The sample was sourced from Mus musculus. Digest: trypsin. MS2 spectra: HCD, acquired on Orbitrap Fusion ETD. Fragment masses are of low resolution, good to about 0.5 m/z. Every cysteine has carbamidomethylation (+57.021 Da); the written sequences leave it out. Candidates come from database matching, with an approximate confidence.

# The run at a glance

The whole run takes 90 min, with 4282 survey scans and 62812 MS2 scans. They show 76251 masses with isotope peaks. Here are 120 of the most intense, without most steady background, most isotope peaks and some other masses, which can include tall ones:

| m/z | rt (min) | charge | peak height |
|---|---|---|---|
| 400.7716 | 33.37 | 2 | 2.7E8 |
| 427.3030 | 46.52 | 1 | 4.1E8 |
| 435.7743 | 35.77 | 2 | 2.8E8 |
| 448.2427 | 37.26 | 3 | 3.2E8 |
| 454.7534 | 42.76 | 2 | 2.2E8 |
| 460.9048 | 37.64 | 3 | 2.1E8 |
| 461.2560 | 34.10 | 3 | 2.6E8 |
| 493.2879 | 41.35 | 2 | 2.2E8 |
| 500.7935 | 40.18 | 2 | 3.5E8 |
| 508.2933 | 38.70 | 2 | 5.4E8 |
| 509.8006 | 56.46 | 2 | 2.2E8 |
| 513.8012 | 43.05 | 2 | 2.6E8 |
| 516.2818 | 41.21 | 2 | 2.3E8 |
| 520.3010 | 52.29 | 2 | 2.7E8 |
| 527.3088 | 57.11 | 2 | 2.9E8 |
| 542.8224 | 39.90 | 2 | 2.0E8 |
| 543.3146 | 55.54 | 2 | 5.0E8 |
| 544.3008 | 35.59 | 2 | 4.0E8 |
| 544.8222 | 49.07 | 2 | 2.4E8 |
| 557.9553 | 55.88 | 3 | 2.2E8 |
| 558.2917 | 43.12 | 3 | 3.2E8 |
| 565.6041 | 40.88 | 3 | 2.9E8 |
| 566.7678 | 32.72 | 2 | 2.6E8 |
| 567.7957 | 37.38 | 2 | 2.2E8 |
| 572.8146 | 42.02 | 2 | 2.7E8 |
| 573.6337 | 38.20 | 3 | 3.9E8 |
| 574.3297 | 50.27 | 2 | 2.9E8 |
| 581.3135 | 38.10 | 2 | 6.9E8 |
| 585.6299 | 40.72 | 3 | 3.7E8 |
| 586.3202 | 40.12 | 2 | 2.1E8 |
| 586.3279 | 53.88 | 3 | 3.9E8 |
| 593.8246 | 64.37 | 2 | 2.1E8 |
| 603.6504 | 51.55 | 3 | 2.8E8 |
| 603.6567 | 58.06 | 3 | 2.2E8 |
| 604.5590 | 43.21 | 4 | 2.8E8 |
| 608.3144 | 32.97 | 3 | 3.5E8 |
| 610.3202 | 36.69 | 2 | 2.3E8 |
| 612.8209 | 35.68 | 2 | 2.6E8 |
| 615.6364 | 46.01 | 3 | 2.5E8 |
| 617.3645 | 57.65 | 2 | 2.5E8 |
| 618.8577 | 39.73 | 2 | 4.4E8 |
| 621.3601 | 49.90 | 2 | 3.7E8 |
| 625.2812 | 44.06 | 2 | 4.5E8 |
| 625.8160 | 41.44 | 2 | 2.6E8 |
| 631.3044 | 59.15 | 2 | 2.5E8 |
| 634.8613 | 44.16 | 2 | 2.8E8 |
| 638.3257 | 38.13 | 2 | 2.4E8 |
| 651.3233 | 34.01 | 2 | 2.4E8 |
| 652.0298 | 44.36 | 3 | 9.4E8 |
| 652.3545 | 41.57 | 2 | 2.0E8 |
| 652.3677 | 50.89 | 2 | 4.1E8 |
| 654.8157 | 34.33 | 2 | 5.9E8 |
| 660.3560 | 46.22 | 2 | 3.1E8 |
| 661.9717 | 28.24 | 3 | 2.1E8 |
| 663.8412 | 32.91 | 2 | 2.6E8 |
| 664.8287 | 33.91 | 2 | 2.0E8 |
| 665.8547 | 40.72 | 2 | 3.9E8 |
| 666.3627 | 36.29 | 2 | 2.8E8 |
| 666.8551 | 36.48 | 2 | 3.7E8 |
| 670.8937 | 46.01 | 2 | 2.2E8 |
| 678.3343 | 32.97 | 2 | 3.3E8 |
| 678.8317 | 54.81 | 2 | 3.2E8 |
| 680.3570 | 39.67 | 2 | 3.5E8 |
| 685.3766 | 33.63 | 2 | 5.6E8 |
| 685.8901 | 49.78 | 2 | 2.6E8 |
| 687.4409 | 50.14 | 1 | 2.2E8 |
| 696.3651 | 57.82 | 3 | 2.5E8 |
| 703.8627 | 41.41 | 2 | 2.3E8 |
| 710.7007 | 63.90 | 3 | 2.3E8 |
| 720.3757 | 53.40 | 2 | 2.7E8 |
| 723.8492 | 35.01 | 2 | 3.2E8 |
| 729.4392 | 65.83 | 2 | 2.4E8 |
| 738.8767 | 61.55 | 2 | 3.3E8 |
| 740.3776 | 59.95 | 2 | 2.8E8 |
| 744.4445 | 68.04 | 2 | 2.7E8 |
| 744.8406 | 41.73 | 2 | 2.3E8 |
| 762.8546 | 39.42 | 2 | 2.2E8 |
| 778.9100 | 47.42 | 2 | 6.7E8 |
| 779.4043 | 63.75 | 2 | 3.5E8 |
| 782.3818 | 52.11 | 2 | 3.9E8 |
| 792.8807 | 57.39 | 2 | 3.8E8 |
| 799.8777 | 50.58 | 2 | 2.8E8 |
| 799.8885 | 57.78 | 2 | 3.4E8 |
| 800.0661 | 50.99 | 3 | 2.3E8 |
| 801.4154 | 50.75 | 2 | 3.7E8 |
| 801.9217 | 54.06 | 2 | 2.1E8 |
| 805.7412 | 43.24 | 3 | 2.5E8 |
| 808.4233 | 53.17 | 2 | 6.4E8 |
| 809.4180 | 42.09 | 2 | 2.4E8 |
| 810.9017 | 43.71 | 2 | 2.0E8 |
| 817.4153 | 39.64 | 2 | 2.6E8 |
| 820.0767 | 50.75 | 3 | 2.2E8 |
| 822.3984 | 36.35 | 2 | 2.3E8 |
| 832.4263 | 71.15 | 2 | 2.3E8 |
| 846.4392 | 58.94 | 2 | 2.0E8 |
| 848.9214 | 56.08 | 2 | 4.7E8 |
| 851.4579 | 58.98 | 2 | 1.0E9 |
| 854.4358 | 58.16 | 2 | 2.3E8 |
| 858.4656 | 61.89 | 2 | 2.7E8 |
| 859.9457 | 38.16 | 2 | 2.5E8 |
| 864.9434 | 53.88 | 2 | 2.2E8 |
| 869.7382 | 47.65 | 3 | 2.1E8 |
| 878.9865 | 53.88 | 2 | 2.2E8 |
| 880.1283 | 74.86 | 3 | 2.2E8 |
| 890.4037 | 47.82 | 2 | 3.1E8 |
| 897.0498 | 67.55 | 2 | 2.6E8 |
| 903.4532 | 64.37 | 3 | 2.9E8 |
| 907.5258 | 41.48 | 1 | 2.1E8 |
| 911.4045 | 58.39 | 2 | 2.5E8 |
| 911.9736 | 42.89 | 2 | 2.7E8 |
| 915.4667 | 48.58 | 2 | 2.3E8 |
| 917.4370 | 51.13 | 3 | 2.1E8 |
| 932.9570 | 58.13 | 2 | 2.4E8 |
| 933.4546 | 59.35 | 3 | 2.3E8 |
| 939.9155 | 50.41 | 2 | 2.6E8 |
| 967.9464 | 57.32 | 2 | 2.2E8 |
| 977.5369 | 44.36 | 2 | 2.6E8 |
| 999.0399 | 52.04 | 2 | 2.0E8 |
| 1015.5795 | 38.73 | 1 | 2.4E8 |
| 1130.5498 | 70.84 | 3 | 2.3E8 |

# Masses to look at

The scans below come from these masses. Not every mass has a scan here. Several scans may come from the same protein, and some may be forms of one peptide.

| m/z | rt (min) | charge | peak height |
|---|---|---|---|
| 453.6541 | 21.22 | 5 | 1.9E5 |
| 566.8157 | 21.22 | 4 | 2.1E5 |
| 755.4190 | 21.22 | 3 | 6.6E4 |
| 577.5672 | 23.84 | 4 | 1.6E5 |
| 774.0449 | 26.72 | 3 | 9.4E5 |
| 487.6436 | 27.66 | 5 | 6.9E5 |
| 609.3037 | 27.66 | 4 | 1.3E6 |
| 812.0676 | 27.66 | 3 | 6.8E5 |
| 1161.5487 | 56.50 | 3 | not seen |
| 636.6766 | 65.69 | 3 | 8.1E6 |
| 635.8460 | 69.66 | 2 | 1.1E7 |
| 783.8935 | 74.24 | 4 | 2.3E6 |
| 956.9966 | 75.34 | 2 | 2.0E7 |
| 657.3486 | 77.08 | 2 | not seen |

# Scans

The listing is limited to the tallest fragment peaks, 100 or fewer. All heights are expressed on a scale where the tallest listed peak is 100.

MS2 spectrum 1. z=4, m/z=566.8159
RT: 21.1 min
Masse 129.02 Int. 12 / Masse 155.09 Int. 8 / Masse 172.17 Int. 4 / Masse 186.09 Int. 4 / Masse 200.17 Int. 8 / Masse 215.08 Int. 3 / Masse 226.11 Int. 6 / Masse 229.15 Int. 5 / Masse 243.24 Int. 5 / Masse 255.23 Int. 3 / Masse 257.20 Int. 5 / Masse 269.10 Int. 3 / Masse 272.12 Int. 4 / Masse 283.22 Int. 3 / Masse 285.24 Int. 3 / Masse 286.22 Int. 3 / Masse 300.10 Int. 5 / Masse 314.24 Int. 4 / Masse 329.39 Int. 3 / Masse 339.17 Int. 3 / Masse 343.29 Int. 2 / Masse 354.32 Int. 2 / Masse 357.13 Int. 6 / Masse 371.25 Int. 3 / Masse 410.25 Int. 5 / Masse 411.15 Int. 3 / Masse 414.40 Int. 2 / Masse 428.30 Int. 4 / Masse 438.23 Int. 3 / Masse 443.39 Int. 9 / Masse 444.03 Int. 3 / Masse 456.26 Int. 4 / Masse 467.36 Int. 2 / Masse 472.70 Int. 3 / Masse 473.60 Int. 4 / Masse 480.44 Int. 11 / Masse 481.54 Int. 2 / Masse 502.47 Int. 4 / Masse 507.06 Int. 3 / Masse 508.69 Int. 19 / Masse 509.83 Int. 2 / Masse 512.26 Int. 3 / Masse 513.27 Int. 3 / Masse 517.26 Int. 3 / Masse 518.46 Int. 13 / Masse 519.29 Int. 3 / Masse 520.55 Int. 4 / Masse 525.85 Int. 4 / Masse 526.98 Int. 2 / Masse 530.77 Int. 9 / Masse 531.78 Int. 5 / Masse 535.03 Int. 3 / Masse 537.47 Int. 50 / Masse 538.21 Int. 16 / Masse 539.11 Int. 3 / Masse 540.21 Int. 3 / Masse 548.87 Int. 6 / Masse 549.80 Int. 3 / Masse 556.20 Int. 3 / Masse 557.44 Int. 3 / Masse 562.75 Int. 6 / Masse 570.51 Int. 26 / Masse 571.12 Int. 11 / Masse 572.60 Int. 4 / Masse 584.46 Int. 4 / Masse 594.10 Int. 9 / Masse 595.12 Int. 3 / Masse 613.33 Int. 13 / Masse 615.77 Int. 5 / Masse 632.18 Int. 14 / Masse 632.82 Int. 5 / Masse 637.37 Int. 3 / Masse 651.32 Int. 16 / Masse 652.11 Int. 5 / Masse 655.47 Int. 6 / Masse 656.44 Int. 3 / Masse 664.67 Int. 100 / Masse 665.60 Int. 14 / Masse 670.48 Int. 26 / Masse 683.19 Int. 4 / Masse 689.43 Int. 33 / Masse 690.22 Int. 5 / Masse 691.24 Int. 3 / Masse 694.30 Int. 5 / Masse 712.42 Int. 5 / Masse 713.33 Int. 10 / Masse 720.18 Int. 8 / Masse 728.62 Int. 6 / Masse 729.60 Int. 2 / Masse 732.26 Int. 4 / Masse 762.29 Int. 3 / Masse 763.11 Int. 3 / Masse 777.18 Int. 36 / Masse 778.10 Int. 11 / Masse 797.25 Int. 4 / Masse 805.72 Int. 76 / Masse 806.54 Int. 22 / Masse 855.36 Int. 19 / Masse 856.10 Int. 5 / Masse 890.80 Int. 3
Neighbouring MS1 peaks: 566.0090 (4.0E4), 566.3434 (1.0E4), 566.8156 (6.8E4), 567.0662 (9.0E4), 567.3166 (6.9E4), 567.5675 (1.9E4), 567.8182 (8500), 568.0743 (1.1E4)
Peptide: AGAGGGGGAVGPQPSAKPRPKPPPR (high, 99%)
Source protein: Centromere protein V (Cenpv, Q9CXS4)
Fragment matches:
129.02	b2
200.17	b3
257.20	b4
272.12	y2
314.24	b5
371.25	b6
428.30	b7
443.39	y12(3+)
508.69	b14-H2O(2+)
537.47	y15(3+)
538.21	b9-H2O
539.11	b9-H2O M+1
556.20	b9
570.51	y16(3+)
594.10	y17(3+) or y5
613.33	y18(3+)
632.18	y19(3+)
651.32	y20(3+)
664.67	y12(2+)
670.48	y21(3+)
689.43	y22(3+)
712.42	b11
777.18	y14(2+)
805.72	y15(2+)
855.36	y16(2+)

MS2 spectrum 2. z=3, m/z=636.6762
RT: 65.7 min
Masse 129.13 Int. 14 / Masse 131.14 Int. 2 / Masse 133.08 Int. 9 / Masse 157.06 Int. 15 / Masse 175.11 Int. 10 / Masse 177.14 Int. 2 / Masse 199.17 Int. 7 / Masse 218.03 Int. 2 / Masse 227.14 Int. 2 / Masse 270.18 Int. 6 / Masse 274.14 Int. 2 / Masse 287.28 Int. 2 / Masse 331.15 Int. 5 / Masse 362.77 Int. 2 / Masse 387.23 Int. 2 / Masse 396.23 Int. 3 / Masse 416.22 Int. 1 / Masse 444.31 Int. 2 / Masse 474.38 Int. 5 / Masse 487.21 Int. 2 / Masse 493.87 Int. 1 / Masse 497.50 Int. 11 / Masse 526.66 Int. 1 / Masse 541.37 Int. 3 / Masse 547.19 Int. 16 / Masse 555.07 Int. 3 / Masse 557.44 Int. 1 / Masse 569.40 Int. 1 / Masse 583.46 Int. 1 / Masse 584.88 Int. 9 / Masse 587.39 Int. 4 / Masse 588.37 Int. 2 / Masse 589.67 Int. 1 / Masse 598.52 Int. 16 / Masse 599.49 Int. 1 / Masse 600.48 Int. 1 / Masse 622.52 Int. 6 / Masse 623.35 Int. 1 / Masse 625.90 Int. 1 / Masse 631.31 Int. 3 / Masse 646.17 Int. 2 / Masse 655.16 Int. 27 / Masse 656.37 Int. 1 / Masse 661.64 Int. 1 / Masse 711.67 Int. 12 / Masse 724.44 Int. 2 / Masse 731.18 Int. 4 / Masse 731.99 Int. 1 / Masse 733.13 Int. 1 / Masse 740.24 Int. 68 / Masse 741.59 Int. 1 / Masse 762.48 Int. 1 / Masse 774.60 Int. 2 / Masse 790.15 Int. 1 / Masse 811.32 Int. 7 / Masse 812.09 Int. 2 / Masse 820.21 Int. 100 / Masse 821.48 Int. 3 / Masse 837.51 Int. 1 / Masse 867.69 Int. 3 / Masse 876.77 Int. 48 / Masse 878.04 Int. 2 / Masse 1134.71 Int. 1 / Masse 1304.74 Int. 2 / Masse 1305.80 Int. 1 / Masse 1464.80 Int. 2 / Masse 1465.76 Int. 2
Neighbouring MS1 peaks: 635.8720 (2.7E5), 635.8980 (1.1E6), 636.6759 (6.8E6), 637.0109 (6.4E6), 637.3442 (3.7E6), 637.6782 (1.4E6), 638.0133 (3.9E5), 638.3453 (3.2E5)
Peptide: (carb)-LLCGLLSDRLHISPDR (fairly high, 85%)
Source protein: Macrophage migration inhibitory factor (Mif, P34884)
Fragment matches:
129.13	a1
157.06	b1
175.11	y1
270.18	b2
387.23	y3
497.50	y8(2+)
547.19	y14(3+)
555.07	y9(2+)
584.88	y15(3+)
587.39	y5
588.37	y5 M+1
598.52	y10(2+)
655.16	y11(2+)
711.67	y12(2+)
724.44	y6
740.24	y13(2+)
820.21	y14(2+)
876.77	y15(2+)

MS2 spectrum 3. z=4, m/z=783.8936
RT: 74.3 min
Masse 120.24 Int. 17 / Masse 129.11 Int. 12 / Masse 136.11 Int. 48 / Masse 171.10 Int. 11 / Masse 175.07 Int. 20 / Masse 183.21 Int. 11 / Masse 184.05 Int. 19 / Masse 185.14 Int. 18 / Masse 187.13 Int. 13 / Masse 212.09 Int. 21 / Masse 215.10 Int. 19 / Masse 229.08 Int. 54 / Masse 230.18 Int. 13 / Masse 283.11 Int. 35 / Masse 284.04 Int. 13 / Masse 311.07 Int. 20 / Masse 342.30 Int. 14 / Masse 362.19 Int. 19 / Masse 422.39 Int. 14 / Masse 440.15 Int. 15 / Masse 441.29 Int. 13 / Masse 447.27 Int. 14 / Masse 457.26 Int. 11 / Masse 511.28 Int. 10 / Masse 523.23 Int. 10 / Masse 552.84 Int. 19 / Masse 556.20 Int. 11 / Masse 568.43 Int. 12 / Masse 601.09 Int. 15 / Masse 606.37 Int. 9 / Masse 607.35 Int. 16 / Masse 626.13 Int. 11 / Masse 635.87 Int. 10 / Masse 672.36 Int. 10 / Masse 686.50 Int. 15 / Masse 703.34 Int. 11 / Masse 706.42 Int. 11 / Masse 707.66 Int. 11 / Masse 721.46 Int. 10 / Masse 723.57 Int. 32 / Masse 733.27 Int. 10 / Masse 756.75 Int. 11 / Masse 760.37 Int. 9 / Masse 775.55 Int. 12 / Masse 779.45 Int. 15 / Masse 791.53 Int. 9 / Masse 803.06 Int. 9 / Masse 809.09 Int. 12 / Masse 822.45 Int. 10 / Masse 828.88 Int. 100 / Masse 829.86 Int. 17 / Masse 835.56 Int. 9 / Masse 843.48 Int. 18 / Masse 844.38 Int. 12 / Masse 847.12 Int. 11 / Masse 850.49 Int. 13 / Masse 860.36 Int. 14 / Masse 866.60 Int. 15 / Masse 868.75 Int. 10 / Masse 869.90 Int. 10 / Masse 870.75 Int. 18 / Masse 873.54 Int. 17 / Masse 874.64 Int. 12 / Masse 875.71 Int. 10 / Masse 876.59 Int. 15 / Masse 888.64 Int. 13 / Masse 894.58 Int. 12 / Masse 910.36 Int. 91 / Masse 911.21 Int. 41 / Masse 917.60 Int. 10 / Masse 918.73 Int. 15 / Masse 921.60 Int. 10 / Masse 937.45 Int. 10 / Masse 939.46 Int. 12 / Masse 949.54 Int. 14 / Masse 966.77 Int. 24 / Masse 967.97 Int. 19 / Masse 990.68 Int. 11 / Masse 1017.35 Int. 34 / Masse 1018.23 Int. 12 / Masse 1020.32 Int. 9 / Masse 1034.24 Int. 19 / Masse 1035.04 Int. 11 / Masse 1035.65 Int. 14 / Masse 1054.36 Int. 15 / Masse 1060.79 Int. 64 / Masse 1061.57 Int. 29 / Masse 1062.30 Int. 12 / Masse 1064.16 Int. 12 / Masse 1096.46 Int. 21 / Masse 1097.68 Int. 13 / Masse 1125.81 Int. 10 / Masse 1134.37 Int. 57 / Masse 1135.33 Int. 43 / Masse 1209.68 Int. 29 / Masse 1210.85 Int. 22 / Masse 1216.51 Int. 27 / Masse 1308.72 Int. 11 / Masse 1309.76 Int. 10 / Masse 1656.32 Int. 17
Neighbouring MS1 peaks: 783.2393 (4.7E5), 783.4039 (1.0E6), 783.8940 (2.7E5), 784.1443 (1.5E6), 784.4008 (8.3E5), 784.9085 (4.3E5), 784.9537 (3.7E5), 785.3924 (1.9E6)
Peptide: NNIDVFYFSTLYPLHVLFVEDGKMDR (high, 99%)
Source protein: AP-1 complex subunit beta-1 (Ap1b1, O35643)
Fragment matches:
120.24	immonium F
136.11	immonium Y
175.07	y1
212.09	b2-NH3
229.08	b2
342.30	b3
440.15	b4-NH3
457.26	b4
552.84	y14(3+)
556.20	b5
606.37	y5
703.34	b6
707.66	y18(3+)
721.46	y6
723.57	y12(2+)
828.88	y14(2+)
835.56	b14-H2O(2+)
850.49	y7
910.36	y15(2+)
949.54	y8
966.77	y16(2+)
1017.35	y17(2+)
1060.79	y18(2+)
1096.46	y9
1134.37	y19(2+)
1209.68	y10
1210.85	y10 M+1
1308.72	y11
1309.76	y11 M+1

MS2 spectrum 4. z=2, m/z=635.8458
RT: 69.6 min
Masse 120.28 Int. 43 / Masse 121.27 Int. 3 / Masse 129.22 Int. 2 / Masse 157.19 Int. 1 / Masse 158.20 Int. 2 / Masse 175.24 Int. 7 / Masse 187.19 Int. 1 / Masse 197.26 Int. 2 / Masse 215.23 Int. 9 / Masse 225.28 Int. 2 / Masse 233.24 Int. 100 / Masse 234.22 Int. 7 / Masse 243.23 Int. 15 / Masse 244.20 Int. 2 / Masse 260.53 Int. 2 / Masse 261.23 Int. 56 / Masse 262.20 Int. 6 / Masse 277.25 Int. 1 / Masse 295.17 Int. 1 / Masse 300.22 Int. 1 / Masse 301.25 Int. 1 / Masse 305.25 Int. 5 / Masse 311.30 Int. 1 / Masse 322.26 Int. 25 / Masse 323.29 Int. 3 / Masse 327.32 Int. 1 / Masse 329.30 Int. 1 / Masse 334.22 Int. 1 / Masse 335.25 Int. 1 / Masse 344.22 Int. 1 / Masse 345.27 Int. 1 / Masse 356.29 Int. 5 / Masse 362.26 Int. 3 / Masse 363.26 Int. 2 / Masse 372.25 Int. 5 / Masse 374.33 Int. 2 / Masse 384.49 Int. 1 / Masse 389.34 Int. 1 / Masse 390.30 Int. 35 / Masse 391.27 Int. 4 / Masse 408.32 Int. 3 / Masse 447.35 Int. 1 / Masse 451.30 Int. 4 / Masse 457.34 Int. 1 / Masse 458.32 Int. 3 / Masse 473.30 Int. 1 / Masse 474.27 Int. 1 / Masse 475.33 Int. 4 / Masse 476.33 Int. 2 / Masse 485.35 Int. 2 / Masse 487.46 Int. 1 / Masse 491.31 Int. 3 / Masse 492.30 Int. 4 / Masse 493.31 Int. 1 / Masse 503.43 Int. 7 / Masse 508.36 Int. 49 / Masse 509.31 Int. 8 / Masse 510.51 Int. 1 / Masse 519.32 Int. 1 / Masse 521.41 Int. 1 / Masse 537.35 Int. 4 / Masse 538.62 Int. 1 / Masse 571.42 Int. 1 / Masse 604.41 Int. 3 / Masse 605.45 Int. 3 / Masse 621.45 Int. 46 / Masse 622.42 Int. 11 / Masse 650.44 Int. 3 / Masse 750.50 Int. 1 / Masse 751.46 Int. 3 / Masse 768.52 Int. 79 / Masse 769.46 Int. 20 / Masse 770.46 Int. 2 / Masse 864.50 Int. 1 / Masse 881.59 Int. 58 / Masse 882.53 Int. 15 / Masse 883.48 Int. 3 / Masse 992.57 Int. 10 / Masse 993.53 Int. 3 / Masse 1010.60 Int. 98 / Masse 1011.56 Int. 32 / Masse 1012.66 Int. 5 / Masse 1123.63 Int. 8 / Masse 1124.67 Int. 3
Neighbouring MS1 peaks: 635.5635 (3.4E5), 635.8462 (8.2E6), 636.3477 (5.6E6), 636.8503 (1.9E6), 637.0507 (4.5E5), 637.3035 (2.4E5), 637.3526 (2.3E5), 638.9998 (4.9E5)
Peptide: FLELFLGEFR (high, 99%)
Source protein: Protein phosphatase 1E (Ppm1e, Q80TL0)
Fragment matches:
175.24	y1
233.24	a2
243.23	b2-H2O
261.23	b2
305.25	y2-NH3
322.26	y2
362.26	a3
372.25	b3-H2O
390.30	b3
391.27	b3 M+1
451.30	y3
475.33	a4
485.35	b4-H2O
491.31	y4-NH3
503.43	b4
508.36	y4
509.31	y4 M+1
604.41	y5-NH3
621.45	y5
622.42	y5 M+1
650.44	b5
751.46	y6-NH3
768.52	y6
769.46	y6 M+1
881.59	y7
882.53	y7 M+1
992.57	y8-H2O
1010.60	y8
1011.56	y8 M+1
1123.63	y9
1124.67	y9 M+1

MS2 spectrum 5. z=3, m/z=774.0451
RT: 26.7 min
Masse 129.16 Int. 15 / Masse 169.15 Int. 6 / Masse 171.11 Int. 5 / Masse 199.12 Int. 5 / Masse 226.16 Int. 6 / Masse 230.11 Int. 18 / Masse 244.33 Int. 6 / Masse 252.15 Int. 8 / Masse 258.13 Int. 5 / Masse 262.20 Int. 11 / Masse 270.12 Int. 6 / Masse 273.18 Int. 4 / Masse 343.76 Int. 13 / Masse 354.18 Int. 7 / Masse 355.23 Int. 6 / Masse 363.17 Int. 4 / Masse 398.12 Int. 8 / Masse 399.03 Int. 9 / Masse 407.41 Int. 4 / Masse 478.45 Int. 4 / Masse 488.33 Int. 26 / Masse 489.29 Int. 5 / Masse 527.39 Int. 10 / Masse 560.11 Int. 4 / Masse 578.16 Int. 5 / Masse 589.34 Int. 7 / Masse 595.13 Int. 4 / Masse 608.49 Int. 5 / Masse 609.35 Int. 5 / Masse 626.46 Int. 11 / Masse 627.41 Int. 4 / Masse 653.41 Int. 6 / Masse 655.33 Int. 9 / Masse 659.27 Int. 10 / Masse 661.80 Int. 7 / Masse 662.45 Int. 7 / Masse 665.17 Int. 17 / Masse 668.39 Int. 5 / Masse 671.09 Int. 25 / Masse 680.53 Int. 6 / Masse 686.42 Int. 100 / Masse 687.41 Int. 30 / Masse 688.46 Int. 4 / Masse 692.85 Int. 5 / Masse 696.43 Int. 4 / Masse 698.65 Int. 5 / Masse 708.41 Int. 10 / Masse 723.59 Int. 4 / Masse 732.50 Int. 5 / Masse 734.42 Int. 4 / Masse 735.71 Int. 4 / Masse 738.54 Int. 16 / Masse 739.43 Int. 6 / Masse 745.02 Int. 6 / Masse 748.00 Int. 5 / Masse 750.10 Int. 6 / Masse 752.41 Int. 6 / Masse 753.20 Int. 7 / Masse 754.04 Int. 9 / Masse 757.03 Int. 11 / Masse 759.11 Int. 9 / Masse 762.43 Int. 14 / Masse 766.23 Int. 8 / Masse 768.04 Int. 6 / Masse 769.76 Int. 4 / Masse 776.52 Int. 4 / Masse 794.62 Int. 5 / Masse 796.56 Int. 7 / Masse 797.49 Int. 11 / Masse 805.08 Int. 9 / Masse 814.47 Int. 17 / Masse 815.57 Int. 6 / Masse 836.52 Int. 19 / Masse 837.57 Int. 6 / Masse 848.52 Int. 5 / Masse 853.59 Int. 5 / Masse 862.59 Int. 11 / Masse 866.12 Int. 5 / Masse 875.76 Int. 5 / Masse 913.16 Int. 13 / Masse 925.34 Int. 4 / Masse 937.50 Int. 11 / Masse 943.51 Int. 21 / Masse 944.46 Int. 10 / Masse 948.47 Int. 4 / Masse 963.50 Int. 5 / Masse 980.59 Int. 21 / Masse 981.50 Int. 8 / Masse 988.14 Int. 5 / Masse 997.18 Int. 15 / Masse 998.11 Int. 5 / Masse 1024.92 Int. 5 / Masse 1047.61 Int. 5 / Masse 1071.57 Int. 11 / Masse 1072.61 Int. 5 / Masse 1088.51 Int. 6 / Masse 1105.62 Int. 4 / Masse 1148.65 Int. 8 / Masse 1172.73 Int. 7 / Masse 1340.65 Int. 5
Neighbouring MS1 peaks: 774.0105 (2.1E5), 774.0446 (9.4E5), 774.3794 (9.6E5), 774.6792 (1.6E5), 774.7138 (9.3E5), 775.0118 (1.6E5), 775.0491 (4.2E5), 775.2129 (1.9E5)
Peptide: (carb)-TKPQQPAGEPATQEQPTPESR (low, 60%)
Source protein: Rabphilin-3A (Rph3a, P47708), if the peptide is right
Fragment matches:
262.20	y2
273.18	b2
343.76	y6(2+)
398.12	b7(2+)
488.33	y4
489.29	y4 M+1
589.34	y5
626.46	b5
627.41	b5 M+1
668.39	y6-H2O
671.09	y12(2+)
686.42	y6
687.41	y6 M+1
723.59	b6
754.04	b14(2+)
776.52	b7-H2O
794.62	b7
797.49	y7-NH3
814.47	y7
815.57	y7 M+1
943.51	y8
944.46	y8 M+1
963.50	b9-NH3
980.59	b9
981.50	b9 M+1
1071.57	y9
1072.61	y9 M+1
1148.65	b11
1172.73	y10
1340.65	y12

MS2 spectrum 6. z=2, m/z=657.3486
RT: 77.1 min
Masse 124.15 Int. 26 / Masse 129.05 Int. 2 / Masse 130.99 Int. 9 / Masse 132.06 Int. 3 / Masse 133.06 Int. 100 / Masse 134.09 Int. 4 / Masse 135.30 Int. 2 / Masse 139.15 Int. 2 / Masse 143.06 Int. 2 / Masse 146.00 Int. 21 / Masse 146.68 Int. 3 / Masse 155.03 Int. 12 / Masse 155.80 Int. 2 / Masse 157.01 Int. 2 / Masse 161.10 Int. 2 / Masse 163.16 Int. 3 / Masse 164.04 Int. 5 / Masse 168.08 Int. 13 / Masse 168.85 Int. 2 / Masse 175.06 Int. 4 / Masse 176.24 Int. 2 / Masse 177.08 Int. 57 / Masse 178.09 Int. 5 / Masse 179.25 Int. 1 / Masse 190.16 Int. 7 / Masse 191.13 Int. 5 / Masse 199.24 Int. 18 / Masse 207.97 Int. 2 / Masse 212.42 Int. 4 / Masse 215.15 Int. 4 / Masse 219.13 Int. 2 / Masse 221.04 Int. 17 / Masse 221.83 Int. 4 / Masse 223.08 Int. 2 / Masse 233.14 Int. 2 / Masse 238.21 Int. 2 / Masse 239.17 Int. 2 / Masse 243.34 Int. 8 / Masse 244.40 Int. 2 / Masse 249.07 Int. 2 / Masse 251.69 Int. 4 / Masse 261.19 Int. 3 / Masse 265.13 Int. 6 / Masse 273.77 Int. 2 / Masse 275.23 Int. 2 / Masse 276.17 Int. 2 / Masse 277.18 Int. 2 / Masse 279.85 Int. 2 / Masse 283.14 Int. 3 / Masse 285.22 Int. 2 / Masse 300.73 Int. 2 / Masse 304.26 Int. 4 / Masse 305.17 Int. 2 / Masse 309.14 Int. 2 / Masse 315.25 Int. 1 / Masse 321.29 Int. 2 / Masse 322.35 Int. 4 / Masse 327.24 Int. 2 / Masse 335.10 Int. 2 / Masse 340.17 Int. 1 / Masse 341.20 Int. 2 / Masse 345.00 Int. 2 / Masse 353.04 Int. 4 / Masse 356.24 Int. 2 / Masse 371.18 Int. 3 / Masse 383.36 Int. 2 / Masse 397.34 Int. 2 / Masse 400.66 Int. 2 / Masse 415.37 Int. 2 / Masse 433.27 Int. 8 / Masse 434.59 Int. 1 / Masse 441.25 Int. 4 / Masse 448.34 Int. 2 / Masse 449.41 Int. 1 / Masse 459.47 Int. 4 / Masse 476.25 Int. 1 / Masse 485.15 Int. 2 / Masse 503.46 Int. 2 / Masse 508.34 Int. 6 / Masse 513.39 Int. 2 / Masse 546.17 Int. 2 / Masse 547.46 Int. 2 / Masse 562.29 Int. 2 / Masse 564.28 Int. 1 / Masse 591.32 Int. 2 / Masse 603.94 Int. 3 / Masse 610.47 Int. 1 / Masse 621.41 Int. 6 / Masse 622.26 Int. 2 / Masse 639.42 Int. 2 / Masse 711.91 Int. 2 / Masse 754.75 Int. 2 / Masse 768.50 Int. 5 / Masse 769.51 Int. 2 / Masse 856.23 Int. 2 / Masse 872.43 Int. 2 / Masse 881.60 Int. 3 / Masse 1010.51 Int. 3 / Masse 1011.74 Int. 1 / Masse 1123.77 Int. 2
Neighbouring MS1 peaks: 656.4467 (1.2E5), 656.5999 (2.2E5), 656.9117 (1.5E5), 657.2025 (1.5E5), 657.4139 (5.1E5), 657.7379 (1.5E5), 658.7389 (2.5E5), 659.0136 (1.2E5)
Peptide: (carb)-FLELFLGEFR (low, 40%)
Source protein: Protein phosphatase 1E (Ppm1e, Q80TL0), if the peptide is right
Fragment matches:
163.16	a1
322.35	y2
415.37	b3-H2O
508.34	y4
621.41	y5
622.26	y5 M+1
768.50	y6
769.51	y6 M+1
881.60	y7
1010.51	y8

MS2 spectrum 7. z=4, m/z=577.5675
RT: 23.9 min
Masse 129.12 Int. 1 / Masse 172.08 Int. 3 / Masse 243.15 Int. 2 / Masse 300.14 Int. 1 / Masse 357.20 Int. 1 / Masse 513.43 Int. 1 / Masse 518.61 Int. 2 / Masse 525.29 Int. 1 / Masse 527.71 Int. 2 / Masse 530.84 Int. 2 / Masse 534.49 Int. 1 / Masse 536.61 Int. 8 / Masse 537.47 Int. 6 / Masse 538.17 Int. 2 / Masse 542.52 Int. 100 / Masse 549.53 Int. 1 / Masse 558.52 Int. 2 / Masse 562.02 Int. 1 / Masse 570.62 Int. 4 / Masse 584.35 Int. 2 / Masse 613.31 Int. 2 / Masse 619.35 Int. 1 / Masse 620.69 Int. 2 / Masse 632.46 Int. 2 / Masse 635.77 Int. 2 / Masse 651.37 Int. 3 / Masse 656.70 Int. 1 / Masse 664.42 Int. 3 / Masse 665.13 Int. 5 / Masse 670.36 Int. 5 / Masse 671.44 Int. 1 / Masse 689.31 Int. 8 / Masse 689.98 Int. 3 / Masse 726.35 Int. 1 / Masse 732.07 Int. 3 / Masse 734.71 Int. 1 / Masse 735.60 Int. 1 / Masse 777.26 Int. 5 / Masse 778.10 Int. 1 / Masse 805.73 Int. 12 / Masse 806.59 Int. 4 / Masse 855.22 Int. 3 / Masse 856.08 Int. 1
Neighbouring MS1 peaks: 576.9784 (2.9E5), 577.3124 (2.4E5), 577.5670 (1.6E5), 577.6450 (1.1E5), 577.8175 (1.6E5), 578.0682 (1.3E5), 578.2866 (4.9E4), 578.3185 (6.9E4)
Relative to scan 1, this peptide measures about 43.01 Da heavier. Shared peaks include that scan's y14(2+), y15(2+), y16(2+), y16(3+), y18(3+) and y22(3+). Moved by the same mass: scan 1's b2 to 172.08, b3 to 243.15.
Peptide: (carb)-AGAGGGGGAVGPQPSAKPRPKPPPR (medium, 80%)
Source protein: Centromere protein V (Cenpv, Q9CXS4), if the peptide is right
Fragment matches:
172.08	b2
243.15	b3
536.61	y9(2+)
570.62	y16(3+)
613.31	y18(3+)
689.31	y22(3+)
777.26	y14(2+)
805.73	y15(2+)
855.22	y16(2+)

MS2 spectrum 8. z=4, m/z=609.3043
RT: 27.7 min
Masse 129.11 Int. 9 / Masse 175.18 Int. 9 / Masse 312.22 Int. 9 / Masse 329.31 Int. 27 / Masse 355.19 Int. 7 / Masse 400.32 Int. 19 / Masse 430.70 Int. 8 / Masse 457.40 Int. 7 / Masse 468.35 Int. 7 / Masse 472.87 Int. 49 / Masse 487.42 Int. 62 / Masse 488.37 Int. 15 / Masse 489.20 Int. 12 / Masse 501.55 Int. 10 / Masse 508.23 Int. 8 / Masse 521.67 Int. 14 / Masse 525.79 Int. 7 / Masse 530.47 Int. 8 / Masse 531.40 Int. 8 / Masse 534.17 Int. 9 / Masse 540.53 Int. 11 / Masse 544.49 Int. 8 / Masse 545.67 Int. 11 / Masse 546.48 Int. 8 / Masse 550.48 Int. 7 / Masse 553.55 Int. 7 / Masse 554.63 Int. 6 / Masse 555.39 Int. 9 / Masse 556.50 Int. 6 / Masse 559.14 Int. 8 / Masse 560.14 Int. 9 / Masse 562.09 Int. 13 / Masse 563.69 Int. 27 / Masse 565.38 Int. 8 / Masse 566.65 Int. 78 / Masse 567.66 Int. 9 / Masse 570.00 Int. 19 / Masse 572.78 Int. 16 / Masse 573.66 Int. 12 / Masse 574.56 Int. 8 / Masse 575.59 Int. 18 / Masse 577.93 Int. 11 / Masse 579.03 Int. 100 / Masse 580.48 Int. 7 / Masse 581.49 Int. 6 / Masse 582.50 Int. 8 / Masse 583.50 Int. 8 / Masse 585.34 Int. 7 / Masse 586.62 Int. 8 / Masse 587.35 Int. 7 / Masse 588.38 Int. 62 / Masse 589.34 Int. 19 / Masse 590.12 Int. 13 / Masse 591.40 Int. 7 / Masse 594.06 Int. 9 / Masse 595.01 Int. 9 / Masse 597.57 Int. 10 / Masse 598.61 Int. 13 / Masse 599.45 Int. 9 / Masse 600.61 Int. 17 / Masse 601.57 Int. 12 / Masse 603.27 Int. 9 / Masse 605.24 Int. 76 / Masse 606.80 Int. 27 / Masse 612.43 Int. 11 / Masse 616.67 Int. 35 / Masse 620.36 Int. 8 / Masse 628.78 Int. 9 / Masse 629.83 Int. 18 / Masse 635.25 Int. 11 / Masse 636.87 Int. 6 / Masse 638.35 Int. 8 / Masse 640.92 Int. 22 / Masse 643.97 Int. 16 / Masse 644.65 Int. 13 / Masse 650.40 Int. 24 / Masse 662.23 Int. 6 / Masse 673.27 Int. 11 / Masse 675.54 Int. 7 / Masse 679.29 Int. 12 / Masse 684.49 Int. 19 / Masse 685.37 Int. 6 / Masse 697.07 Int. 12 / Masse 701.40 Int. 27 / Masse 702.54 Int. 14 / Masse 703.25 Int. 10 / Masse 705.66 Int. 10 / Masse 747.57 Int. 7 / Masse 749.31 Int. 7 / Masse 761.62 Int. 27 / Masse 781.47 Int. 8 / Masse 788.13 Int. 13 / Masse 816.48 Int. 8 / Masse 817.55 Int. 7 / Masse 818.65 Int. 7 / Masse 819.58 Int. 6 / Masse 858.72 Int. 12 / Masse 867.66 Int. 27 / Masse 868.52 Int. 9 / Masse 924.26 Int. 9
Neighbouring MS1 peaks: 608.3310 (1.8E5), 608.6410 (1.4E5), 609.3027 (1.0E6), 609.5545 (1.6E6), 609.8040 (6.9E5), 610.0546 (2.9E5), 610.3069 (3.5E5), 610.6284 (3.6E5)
Peptide: GDMEDRRPPGQKPGPDLTSAPGR (high, 99%)
Source protein: Rabphilin-3A (Rph3a, P47708)
Fragment matches:
175.18	y1
312.22	y3-NH3
329.31	y3
400.32	y4
457.40	y9(2+)
487.42	y5
488.37	y5 M+1
579.03	b16(3+)
588.38	y6
589.34	y6 M+1
598.61	y12(2+)
605.24	precursor-H2O(4+)
616.67	b17(3+)
620.36	b11(2+)
684.49	b12(2+) or y7-NH3
701.40	y7
702.54	y7 M+1
761.62	b14(2+)
788.13	y16(2+)
816.48	y8
867.66	b16(2+)
924.26	b17(2+)

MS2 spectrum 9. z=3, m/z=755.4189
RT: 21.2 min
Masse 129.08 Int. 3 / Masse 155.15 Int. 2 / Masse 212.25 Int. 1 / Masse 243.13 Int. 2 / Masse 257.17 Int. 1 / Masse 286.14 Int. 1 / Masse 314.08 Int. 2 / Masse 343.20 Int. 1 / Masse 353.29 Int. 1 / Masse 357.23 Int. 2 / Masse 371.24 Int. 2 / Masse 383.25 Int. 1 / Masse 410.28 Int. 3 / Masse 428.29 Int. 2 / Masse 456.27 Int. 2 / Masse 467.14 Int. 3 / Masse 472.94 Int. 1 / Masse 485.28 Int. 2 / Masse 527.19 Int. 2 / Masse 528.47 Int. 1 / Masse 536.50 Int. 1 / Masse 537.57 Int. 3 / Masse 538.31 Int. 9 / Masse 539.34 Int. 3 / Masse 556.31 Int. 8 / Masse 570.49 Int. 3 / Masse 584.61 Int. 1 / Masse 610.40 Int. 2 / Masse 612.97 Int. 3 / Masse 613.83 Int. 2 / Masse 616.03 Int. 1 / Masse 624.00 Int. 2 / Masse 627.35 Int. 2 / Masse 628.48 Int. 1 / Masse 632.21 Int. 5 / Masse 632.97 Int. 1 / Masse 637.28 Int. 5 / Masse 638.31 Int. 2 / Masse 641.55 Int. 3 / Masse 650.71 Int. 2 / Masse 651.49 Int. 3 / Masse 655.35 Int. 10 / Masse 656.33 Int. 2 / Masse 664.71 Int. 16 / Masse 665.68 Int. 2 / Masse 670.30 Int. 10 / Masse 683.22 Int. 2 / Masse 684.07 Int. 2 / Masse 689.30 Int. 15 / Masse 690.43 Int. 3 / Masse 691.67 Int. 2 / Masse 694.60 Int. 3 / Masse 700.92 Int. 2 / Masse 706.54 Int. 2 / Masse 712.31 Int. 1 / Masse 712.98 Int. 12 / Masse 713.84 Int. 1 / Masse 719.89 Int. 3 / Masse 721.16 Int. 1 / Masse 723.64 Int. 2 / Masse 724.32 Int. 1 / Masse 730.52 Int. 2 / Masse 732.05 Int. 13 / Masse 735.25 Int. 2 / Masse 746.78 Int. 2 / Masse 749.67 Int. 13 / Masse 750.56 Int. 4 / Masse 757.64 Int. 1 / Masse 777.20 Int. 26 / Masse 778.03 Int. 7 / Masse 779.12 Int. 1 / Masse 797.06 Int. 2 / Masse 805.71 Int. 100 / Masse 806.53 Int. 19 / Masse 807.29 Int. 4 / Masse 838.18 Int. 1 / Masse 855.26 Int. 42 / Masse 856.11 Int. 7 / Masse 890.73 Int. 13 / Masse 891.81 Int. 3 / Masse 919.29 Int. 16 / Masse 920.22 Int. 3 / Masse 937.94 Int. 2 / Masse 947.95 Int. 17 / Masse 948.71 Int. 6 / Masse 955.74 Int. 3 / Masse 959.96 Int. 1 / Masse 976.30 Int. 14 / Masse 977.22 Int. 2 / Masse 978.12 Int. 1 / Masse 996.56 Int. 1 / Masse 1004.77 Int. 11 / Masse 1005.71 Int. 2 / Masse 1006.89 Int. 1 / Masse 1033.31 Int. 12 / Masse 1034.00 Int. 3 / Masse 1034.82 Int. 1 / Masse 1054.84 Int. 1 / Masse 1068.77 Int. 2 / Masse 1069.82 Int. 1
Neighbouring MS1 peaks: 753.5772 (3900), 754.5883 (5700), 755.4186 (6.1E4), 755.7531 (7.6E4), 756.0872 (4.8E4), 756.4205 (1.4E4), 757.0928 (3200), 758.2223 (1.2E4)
Same neutral mass as scan 1, in a different charge state and at about the same time. Recurring here: that scan's b7, b9, y12(2+), y14(2+), y15(2+), y16(2+), y21(3+) and y22(3+).
Peptide: AGAGGGGGAVGPQPSAKPRPKPPPR (high, 99%)
Source protein: Centromere protein V (Cenpv, Q9CXS4)
Fragment matches:
129.08	b2
371.24	b6
428.29	b7
467.14	b8-H2O
538.31	b9-H2O
539.34	b9-H2O M+1
556.31	b9
637.28	b10-H2O
638.31	b10-H2O M+1
655.35	b10
656.33	b10 M+1
664.71	y12(2+)
670.30	y21(3+)
689.30	y22(3+)
712.98	y23(3+)
732.05	y24(3+)
749.67	precursor-H2O(3+)
777.20	y14(2+)
805.71	y15(2+)
855.26	y16(2+)
890.73	y17(2+)
919.29	y18(2+)
947.95	y19(2+)
976.30	y20(2+)
1004.77	y21(2+)
1033.31	y22(2+)

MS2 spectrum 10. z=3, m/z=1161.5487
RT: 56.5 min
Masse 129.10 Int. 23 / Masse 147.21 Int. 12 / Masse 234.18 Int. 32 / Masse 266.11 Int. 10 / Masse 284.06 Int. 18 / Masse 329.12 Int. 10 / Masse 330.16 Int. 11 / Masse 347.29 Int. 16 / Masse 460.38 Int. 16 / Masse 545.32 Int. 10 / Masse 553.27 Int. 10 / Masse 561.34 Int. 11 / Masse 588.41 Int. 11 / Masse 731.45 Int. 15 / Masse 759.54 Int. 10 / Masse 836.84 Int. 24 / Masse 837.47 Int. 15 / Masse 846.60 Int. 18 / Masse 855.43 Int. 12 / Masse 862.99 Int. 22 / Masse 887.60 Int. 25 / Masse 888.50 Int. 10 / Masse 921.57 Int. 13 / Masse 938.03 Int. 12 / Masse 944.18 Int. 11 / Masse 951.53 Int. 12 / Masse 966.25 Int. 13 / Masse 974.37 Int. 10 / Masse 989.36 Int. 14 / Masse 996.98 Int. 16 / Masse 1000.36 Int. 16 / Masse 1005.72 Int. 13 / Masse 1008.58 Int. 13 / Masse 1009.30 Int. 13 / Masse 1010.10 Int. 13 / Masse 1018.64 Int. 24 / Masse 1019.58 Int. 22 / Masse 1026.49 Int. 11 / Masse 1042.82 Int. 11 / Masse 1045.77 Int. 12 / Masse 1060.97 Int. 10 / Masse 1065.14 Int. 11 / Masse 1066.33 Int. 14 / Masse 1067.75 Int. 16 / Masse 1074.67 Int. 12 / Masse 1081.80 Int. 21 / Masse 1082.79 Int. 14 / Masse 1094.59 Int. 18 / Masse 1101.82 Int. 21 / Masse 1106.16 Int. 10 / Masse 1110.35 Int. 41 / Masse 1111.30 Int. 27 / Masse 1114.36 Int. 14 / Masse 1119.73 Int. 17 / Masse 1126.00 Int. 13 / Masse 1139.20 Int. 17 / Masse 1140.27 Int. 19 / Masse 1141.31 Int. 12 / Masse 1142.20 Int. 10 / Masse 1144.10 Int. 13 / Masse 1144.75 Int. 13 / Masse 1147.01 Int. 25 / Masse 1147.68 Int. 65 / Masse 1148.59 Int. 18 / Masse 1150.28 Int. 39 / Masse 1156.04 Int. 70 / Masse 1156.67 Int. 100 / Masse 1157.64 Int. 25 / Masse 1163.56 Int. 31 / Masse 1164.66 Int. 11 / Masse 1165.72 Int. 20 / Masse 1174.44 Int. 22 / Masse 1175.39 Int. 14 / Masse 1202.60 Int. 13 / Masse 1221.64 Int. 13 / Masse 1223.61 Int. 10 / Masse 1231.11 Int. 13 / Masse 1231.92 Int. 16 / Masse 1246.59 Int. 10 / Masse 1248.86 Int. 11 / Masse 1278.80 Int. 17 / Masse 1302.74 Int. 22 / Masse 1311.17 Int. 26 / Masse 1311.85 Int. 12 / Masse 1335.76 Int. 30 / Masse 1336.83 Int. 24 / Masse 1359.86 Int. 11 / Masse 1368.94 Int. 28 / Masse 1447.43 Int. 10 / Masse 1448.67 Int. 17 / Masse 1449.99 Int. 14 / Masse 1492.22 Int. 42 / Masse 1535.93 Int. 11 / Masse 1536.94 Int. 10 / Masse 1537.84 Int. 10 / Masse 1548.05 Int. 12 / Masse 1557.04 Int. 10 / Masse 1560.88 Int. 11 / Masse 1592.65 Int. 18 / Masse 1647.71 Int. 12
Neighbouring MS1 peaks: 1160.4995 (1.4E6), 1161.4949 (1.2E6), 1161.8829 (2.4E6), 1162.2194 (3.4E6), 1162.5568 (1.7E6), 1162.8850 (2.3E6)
Peptide: K(carb)EAESCDCLQGFQLTHSLGGGTGSGMGTLLISK (medium, 70%)
Source protein: Tubulin beta-4B chain (Tubb4b, P68372) (or a close relative), if the peptide is right
Fragment matches:
129.10	y1-H2O
147.21	y1
234.18	y2
347.29	y3
460.38	y4
588.41	b5
731.45	y7
836.84	y18(2+)
855.43	b14(2+) or b24(3+)
887.60	y19(2+)
944.18	y20(2+)
974.37	b16(2+)
1074.67	b18(2+)
1081.80	y22(2+)
1110.35	y23(2+)
1147.68	y12-NH3
1148.59	y12-NH3 M+1
1174.44	y24(2+)
1221.64	y13
1246.59	b10-H2O
1278.80	y14
1335.76	y15
1336.83	y15 M+1
1448.67	y16 or y28(2+)
1535.93	y17
1536.94	y17 M+1

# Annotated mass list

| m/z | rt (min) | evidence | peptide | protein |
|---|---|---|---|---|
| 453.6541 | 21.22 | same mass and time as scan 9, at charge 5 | AGAGGGGGAVGPQPSAKPRPKPPPR | Cenpv |
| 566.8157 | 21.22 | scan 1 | AGAGGGGGAVGPQPSAKPRPKPPPR | Cenpv |
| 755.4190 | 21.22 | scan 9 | AGAGGGGGAVGPQPSAKPRPKPPPR | Cenpv |
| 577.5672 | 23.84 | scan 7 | (carb)-AGAGGGGGAVGPQPSAKPRPKPPPR (uncertain) | Cenpv, if the peptide is right |
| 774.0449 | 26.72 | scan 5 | (carb)-TKPQQPAGEPATQEQPTPESR (uncertain) | Rph3a, if the peptide is right |
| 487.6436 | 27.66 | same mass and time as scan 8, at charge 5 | GDMEDRRPPGQKPGPDLTSAPGR | Rph3a |
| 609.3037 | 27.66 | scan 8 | GDMEDRRPPGQKPGPDLTSAPGR | Rph3a |
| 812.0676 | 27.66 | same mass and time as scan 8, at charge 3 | GDMEDRRPPGQKPGPDLTSAPGR | Rph3a |
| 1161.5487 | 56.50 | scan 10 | K(carb)EAESCDCLQGFQLTHSLGGGTGSGMGTLLISK (uncertain) | Tubb4b (or a close relative), if the peptide is right |
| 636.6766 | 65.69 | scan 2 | (carb)-LLCGLLSDRLHISPDR | Mif |
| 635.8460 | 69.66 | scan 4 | FLELFLGEFR | Ppm1e |
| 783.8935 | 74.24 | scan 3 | NNIDVFYFSTLYPLHVLFVEDGKMDR | Ap1b1 |
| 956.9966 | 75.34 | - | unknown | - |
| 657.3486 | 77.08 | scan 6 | (carb)-FLELFLGEFR (only a guess) | Ppm1e, if the peptide is right |